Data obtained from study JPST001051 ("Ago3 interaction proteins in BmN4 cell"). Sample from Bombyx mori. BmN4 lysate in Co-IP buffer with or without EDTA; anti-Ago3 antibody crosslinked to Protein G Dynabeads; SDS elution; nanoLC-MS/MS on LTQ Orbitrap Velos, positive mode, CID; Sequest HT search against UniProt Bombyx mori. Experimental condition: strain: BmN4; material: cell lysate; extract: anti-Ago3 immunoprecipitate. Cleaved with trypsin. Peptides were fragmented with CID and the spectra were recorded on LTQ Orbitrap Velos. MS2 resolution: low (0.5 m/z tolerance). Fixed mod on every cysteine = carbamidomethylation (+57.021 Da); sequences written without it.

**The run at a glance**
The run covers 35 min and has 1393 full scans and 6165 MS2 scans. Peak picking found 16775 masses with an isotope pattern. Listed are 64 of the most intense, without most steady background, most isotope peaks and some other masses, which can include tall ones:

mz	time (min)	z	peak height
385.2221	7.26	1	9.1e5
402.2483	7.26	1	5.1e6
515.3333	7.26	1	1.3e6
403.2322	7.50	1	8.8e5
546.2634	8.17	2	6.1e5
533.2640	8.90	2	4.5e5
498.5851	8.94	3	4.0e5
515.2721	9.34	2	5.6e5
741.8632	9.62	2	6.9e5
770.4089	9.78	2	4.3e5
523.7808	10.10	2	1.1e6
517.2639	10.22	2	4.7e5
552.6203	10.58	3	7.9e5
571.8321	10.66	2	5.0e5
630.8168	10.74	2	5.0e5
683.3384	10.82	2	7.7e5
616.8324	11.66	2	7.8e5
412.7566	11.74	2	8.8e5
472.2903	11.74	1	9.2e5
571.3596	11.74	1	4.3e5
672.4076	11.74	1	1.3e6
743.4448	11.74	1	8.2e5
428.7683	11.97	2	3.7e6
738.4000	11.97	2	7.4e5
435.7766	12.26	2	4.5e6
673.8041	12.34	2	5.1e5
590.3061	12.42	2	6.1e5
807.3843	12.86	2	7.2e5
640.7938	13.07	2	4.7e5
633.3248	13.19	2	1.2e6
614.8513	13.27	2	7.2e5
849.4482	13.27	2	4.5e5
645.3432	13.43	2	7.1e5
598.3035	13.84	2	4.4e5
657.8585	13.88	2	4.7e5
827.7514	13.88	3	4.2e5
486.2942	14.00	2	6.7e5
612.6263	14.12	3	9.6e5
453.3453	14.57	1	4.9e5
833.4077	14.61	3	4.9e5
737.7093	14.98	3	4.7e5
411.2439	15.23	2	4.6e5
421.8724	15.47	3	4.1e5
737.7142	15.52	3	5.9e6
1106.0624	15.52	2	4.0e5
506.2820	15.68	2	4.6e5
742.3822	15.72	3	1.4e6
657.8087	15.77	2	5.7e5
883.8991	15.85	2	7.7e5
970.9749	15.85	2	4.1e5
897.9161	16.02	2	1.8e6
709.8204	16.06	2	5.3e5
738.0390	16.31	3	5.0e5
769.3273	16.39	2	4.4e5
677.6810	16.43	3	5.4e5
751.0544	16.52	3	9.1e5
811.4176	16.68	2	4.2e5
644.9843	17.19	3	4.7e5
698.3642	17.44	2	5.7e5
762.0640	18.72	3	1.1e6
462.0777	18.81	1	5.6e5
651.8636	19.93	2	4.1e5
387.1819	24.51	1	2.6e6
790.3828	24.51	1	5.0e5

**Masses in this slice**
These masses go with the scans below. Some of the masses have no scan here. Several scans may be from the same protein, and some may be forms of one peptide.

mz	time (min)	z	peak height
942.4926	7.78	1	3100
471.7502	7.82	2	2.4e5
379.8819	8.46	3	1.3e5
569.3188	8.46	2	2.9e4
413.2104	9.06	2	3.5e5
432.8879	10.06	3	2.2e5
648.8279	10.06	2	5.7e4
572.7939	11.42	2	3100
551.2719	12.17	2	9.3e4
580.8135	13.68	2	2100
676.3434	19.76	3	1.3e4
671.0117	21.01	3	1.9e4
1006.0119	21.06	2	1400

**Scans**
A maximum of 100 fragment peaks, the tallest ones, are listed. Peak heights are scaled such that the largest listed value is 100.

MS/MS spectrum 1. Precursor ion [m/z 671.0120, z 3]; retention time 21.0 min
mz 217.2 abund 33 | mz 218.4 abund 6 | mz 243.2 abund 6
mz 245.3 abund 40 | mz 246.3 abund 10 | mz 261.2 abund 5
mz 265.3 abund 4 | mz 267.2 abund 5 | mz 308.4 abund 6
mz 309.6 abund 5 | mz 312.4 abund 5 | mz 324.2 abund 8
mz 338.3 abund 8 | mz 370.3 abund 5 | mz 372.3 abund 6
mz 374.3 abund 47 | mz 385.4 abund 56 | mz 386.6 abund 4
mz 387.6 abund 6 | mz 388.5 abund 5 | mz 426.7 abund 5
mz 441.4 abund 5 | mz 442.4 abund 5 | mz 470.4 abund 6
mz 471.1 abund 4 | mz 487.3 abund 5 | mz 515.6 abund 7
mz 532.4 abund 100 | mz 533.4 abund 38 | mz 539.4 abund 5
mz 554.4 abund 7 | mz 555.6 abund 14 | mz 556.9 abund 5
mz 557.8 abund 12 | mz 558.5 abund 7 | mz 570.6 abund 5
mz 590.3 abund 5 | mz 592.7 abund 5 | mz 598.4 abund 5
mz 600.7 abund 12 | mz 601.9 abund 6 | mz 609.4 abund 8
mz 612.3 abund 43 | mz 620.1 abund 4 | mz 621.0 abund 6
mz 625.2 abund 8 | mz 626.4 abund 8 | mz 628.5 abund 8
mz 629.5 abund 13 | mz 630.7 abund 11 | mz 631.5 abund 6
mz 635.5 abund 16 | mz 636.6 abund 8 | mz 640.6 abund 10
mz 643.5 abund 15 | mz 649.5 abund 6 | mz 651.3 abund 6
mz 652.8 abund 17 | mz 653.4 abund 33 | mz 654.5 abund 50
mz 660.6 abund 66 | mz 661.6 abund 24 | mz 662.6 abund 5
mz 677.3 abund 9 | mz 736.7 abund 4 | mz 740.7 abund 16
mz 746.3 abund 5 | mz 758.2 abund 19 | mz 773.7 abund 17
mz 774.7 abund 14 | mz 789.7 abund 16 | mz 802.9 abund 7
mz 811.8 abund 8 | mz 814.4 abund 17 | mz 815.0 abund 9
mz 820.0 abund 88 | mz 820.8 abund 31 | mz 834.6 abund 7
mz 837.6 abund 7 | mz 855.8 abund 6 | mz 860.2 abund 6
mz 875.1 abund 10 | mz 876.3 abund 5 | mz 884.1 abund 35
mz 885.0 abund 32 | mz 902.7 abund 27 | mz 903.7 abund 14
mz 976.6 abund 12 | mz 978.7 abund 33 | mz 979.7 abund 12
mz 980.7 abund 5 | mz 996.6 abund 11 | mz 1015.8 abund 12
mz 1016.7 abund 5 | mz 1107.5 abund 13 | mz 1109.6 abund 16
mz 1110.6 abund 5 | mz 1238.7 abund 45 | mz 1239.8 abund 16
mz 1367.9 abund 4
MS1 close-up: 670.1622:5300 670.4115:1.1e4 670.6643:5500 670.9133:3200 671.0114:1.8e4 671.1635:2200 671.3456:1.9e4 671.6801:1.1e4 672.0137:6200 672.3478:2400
Suggested sequence: LMEPCDHILEIQFPLR (0.99)
Protein: glutamate dehydrogenase [NAD(P)(+)] (692939, Q2F5R4)
Assignments:
217.2	a2
245.3	b2
374.3	b3
385.4	y3
386.6	y3+i
532.4	y4
533.4	y4+i
555.6	b9^2
620.1	b10^2
643.5	y5-NH3
660.6	y5
661.6	y5+i
740.7	b12^2
746.3	b6
773.7	y6
814.4	b13^2
875.1	y14-H2O^2
884.1	y14^2
902.7	y7
903.7	y7+i
996.6	b8
1015.8	y8
1016.7	y8+i
1109.6	b9
1110.6	b9+i
1238.7	b10
1239.8	b10+i

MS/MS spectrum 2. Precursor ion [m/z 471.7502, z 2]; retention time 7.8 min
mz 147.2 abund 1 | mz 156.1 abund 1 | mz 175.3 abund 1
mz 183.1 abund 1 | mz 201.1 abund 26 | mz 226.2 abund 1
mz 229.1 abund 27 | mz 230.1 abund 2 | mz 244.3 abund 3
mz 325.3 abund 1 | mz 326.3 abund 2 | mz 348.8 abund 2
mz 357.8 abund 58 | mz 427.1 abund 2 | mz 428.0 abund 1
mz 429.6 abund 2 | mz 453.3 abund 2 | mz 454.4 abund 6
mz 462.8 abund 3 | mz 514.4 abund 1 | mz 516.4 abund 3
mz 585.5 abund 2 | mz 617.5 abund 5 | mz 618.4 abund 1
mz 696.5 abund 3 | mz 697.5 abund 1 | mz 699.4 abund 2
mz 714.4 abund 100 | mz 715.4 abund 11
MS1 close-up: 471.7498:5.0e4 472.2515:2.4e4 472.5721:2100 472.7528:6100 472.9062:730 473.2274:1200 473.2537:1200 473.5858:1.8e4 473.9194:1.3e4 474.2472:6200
Suggested sequence: DIPTSANPK (0.99)
Protein: glutamate dehydrogenase [NAD(P)(+)] (692939, Q2F5R4)
Assignments:
201.1	a2
229.1	b2
244.3	y2
357.8	y7^2
462.8	precursor-H2O^2
516.4	y5
585.5	b6
617.5	y6
618.4	y6+i
696.5	y7-H2O
699.4	b7
714.4	y7
715.4	y7+i

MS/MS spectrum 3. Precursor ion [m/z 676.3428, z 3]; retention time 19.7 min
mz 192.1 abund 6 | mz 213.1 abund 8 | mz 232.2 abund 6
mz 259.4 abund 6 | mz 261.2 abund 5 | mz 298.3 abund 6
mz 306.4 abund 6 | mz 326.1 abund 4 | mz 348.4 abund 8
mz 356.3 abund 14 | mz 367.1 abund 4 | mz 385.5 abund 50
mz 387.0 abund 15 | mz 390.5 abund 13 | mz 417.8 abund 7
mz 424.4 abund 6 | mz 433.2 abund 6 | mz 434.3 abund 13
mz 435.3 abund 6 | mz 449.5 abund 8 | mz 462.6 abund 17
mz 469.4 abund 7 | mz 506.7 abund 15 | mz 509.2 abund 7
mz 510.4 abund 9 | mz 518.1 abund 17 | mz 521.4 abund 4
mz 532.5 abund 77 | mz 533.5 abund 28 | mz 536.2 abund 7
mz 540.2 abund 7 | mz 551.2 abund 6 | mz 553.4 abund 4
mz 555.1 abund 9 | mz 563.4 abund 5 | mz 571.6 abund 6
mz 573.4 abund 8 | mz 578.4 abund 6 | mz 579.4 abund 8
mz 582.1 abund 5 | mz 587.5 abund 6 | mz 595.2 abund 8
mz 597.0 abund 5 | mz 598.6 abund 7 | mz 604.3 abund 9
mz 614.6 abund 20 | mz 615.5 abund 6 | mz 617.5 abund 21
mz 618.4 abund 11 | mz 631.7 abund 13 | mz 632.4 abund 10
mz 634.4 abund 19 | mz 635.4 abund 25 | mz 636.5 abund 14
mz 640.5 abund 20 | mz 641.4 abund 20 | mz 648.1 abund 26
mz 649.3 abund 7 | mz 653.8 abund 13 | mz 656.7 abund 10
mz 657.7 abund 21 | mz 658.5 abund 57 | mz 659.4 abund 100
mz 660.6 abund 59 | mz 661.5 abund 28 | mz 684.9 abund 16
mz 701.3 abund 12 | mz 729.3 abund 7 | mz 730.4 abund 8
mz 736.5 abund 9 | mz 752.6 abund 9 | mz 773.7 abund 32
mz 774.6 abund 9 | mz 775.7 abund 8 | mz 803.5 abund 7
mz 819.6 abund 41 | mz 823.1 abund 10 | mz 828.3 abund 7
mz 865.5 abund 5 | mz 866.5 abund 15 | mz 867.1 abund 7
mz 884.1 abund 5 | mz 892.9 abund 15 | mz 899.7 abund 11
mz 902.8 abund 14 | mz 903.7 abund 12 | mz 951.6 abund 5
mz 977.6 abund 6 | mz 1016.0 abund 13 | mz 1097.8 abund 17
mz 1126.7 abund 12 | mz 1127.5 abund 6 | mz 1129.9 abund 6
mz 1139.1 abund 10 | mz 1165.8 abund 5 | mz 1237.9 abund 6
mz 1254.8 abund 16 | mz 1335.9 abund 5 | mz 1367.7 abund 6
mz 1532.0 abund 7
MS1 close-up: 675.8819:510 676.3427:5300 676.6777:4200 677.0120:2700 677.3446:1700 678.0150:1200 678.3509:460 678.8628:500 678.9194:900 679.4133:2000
Compared with scan 1, the neutral mass is about 15.99 Da heavier. Recurring here: that scan's y3, y4, y5, y6, y7 and y14^2. Shifted by that mass, divided by the ion's charge: that scan's b2 to 261.2, b9^2 to 563.4, b10 to 1254.8.
Suggested sequence: LM(+15.99)EPCDHILEIQFPLR (0.98)
Protein: glutamate dehydrogenase [NAD(P)(+)] (692939, Q2F5R4)
Assignments:
261.2	b2
385.5	y3
469.4	b4-H2O
532.5	y4
533.5	y4+i
563.4	b9^2
660.6	y5
661.5	y5+i
773.7	y6
774.6	y6+i
819.6	y13^2
884.1	y14^2
899.7	b7
902.8	y7
1254.8	b10
1367.7	b11

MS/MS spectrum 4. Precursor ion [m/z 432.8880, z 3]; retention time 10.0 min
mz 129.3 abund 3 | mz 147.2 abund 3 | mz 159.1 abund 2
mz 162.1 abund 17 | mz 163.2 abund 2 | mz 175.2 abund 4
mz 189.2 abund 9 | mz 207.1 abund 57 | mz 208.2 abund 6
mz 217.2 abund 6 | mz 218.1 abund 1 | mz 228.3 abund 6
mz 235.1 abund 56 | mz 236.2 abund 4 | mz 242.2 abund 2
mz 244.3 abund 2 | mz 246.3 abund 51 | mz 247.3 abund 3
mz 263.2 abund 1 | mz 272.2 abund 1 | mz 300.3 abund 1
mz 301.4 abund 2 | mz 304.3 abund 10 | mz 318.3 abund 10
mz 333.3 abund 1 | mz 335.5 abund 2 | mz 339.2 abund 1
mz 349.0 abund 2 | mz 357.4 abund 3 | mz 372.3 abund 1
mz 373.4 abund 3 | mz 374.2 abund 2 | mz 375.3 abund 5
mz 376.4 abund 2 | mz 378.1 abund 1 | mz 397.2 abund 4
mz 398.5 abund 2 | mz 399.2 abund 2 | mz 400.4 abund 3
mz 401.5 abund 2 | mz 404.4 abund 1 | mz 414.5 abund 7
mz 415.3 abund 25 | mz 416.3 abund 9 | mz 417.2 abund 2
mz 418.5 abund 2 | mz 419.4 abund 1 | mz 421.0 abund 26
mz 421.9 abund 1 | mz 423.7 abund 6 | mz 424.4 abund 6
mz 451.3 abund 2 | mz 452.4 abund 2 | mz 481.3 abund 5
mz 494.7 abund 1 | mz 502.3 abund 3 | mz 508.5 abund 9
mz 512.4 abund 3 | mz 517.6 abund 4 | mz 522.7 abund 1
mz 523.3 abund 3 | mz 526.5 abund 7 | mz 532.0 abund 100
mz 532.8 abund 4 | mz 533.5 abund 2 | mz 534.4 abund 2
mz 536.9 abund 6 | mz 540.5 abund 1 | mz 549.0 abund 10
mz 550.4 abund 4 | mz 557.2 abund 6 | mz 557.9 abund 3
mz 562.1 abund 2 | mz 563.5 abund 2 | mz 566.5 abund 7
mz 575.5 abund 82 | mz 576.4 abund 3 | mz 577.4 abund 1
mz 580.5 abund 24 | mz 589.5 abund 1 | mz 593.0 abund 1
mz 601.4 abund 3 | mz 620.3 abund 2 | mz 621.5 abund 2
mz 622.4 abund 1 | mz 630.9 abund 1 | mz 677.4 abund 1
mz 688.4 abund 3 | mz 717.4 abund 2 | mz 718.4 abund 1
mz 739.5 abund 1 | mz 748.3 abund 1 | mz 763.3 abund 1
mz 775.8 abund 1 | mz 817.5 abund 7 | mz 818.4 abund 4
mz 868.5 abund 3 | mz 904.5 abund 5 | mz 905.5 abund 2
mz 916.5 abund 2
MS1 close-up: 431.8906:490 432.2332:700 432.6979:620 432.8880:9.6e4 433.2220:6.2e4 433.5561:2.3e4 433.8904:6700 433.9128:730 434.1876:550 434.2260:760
Suggested sequence: FSTDVTRDEVK (0.99)
Protein: glutamate dehydrogenase [NAD(P)(+)] (692939, Q2F5R4)
Assignments:
147.2	y1
207.1	a2
235.1	b2
246.3	y2
318.3	b3-H2O
375.3	y3
376.4	y3+i
451.3	b4
481.3	y8^2
532.0	y9^2
550.4	b5
575.5	y10^2

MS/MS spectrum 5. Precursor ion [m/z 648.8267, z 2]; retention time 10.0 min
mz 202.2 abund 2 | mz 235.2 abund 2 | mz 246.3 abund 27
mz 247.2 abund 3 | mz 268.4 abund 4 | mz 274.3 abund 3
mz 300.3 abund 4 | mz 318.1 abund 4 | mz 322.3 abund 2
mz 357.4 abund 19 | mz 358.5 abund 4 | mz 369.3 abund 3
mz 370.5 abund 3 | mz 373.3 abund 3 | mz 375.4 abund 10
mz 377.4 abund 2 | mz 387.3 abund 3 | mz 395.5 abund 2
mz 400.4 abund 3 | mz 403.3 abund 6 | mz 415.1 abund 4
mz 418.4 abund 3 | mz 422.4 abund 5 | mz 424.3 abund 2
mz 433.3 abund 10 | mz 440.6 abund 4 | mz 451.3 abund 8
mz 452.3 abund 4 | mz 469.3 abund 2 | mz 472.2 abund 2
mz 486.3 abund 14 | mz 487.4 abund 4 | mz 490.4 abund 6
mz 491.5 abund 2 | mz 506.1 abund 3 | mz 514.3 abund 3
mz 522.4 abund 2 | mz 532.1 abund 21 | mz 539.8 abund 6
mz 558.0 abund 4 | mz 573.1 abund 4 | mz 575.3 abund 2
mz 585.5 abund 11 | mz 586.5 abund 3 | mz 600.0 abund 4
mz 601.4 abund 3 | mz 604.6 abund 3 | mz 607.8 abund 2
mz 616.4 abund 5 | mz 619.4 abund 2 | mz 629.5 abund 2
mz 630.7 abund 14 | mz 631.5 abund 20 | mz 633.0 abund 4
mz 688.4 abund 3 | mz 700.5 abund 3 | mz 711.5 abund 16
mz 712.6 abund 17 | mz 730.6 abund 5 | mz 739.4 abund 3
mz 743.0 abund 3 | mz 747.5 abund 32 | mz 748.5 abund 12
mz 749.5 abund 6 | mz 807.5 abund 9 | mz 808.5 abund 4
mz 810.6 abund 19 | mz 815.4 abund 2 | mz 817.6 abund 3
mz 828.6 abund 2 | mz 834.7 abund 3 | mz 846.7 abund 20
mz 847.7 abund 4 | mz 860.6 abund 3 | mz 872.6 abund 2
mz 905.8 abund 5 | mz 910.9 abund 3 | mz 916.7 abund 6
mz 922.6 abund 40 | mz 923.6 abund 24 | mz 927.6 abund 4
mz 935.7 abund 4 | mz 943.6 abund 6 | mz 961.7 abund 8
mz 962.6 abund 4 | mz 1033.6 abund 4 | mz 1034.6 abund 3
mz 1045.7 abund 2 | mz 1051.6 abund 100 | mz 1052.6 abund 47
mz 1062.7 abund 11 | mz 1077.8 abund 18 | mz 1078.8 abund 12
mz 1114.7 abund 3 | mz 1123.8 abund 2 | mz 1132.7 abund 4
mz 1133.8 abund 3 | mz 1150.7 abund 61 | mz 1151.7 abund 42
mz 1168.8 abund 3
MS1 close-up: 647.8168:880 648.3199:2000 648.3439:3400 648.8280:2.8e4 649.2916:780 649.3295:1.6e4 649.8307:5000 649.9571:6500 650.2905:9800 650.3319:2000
The same neutral mass as scan 4, at another charge and at about the same time. Recurring here: that scan's b2, b4, y2, y3 and y9^2.
Suggested sequence: FSTDVTRDEVK (0.99)
Protein: glutamate dehydrogenase [NAD(P)(+)] (692939, Q2F5R4)
Assignments:
235.2	b2
246.3	y2
357.4	y3-H2O
358.5	y3-H2O+i
375.4	y3
433.3	b4-H2O
451.3	b4
490.4	y4
491.5	y4+i
532.1	y9^2
747.5	y6
748.5	y6+i
807.5	b7
808.5	b7+i
828.6	y7-H2O
846.7	y7
847.7	y7+i
922.6	b8
923.6	b8+i
943.6	y8-H2O
961.7	y8
962.6	y8+i
1033.6	b9-H2O
1045.7	y9-NH3
1051.6	b9
1052.6	b9+i
1062.7	y9
1150.7	b10
1151.7	b10+i

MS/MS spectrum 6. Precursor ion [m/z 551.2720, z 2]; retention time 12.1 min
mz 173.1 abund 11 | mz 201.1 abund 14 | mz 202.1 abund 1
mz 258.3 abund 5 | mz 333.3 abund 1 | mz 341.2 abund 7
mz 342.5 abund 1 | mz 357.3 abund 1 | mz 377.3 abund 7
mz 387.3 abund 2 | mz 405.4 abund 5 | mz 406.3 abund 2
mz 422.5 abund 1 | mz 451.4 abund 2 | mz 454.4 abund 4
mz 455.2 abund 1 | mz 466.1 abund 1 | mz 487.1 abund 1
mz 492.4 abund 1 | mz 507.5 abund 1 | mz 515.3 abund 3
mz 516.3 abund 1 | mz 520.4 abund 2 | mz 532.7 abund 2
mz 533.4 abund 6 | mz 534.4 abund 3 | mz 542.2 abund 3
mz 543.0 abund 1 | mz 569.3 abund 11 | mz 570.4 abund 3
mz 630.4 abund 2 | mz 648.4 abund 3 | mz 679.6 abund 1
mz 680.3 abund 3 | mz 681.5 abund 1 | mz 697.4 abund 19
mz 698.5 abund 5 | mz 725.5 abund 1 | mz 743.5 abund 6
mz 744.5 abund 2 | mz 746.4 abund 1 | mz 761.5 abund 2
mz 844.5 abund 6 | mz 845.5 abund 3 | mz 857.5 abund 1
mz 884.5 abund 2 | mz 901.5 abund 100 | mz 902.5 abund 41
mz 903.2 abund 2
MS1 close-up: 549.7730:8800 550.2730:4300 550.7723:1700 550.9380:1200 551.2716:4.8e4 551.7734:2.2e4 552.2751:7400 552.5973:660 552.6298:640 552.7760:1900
Suggested sequence: TVGFQDINAH (0.99)
Protein: glutamate dehydrogenase [NAD(P)(+)] (692939, Q2F5R4)
Assignments:
173.1	a2
201.1	b2
258.3	b3
341.2	y3
377.3	a4
387.3	b4-H2O
405.4	b4
454.4	y4
455.2	y4+i
515.3	b5-H2O
533.4	b5
569.3	y5
570.4	y5+i
630.4	b6-H2O
648.4	b6
680.3	y6-NH3
681.5	y6-NH3+i
697.4	y6
698.5	y6+i
743.5	b7-H2O
761.5	b7
844.5	y7
845.5	y7+i
901.5	y8
902.5	y8+i

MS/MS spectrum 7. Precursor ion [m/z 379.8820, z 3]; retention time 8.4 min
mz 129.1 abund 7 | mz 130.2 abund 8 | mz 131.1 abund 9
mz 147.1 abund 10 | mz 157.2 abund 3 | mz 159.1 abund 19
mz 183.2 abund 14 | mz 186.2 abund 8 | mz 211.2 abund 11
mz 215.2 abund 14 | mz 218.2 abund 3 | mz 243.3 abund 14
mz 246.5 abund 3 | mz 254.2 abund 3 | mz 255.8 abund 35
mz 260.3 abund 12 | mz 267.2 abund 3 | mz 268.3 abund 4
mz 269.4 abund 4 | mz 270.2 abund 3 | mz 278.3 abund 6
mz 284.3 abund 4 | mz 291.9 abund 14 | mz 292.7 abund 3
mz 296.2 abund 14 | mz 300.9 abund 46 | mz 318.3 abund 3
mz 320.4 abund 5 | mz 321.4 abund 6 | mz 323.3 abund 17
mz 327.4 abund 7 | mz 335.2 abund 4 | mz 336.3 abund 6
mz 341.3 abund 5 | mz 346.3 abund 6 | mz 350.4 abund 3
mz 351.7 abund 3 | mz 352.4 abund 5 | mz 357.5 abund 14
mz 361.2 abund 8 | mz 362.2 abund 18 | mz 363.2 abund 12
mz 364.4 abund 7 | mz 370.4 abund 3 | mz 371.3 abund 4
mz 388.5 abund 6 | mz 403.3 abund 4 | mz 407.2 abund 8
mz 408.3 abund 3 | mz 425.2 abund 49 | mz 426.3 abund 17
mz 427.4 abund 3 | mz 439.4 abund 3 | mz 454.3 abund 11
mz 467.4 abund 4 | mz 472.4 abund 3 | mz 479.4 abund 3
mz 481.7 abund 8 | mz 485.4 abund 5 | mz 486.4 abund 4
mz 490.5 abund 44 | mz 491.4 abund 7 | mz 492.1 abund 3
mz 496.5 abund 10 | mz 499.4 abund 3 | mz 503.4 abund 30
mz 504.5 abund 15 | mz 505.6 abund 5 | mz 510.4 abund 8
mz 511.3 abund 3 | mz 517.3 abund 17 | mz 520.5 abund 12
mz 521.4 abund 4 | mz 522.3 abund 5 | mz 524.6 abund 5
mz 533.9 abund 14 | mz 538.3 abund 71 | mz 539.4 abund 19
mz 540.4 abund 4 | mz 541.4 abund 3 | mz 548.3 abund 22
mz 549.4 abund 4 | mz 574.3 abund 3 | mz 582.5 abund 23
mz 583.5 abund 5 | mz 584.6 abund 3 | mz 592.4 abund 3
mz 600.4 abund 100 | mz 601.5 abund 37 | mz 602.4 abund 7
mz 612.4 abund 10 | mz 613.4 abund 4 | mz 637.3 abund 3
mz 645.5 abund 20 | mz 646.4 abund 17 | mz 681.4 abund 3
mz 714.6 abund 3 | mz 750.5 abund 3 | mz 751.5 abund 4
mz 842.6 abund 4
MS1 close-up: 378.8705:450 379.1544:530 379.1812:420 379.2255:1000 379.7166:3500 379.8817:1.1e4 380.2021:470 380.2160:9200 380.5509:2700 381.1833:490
Suggested sequence: ASHEIPDKLK (0.99)
Protein: glutamate dehydrogenase [NAD(P)(+)] (692939, Q2F5R4)
Assignments:
130.2	y1-NH3
131.1	a2
147.1	y1
159.1	b2
243.3	y2-NH3
260.3	y2
291.9	y5-H2O^2
296.2	b3
300.9	y5^2
357.5	y6^2
370.4	y3-H2O
407.2	b4-H2O
408.3	b4-H2O+i
425.2	b4
426.3	b4+i
490.5	y8^2
496.5	b9^2
503.4	y4
533.9	y9^2
538.3	b5
539.4	b5+i
600.4	y5
601.5	y5+i
750.5	b7
842.6	y7

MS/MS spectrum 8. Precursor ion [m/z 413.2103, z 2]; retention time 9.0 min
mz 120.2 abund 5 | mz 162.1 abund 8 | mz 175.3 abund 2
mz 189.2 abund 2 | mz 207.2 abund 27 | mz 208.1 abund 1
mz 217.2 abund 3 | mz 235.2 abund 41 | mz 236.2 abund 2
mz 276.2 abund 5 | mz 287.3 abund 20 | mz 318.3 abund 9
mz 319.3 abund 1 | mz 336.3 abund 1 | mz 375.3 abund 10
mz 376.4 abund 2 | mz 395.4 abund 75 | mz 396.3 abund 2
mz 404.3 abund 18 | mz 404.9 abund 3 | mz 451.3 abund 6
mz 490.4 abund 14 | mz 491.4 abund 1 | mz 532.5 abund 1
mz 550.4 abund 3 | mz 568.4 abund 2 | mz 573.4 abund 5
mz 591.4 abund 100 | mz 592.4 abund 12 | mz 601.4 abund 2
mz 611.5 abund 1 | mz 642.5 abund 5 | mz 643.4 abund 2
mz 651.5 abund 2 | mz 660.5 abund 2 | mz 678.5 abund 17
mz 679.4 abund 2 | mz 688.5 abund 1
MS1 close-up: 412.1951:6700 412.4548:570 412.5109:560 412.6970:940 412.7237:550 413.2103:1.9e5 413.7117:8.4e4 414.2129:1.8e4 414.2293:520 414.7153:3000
Relative to scan 5, this peptide measures about 471.23 Da lighter. The peaks in common include that scan's b2 and b4. Moved by the same mass: that scan's y6 to 276.2 (y2 here), y7 to 375.3 (y3 here), y8 to 490.4 (y4 here), y9 to 591.4 (y5 here).
Suggested sequence: FSTDVTR (0.99)
Protein: glutamate dehydrogenase [NAD(P)(+)] (692939, Q2F5R4)
Assignments:
175.3	y1
207.2	a2
217.2	b2-H2O
235.2	b2
276.2	y2
287.3	y5-H2O^2
318.3	b3-H2O
375.3	y3
376.4	y3+i
404.3	precursor-H2O^2
451.3	b4
490.4	y4
491.4	y4+i
550.4	b5
573.4	y5-H2O
591.4	y5
592.4	y5+i
678.5	y6
679.4	y6+i

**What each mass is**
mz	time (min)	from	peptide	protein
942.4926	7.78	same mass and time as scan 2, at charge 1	DIPTSANPK	glutamate dehydrogenase [NAD(P)(+)] (Q2F5R4)
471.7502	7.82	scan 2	DIPTSANPK	glutamate dehydrogenase [NAD(P)(+)] (Q2F5R4)
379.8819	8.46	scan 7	ASHEIPDKLK	glutamate dehydrogenase [NAD(P)(+)] (Q2F5R4)
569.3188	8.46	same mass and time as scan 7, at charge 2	ASHEIPDKLK	glutamate dehydrogenase [NAD(P)(+)] (Q2F5R4)
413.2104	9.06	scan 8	FSTDVTR	glutamate dehydrogenase [NAD(P)(+)] (Q2F5R4)
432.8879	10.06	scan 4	FSTDVTRDEVK	glutamate dehydrogenase [NAD(P)(+)] (Q2F5R4)
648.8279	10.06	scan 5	FSTDVTRDEVK	glutamate dehydrogenase [NAD(P)(+)] (Q2F5R4)
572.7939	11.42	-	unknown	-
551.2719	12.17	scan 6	TVGFQDINAH	glutamate dehydrogenase [NAD(P)(+)] (Q2F5R4)
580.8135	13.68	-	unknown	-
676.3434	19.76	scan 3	LM(+15.99)EPCDHILEIQFPLR	glutamate dehydrogenase [NAD(P)(+)] (Q2F5R4)
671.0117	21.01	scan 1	LMEPCDHILEIQFPLR	glutamate dehydrogenase [NAD(P)(+)] (Q2F5R4)
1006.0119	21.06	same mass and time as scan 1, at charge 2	LMEPCDHILEIQFPLR	glutamate dehydrogenase [NAD(P)(+)] (Q2F5R4)

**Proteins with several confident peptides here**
- Scans 1, 2, 3, 4, 5, 6, 7 and 8: 6 peptides of glutamate dehydrogenase [NAD(P)(+)] (692939, Q2F5R4). These scans cover residues 43-61, 104-119, 148-158 and 239-248 of its 554 residues.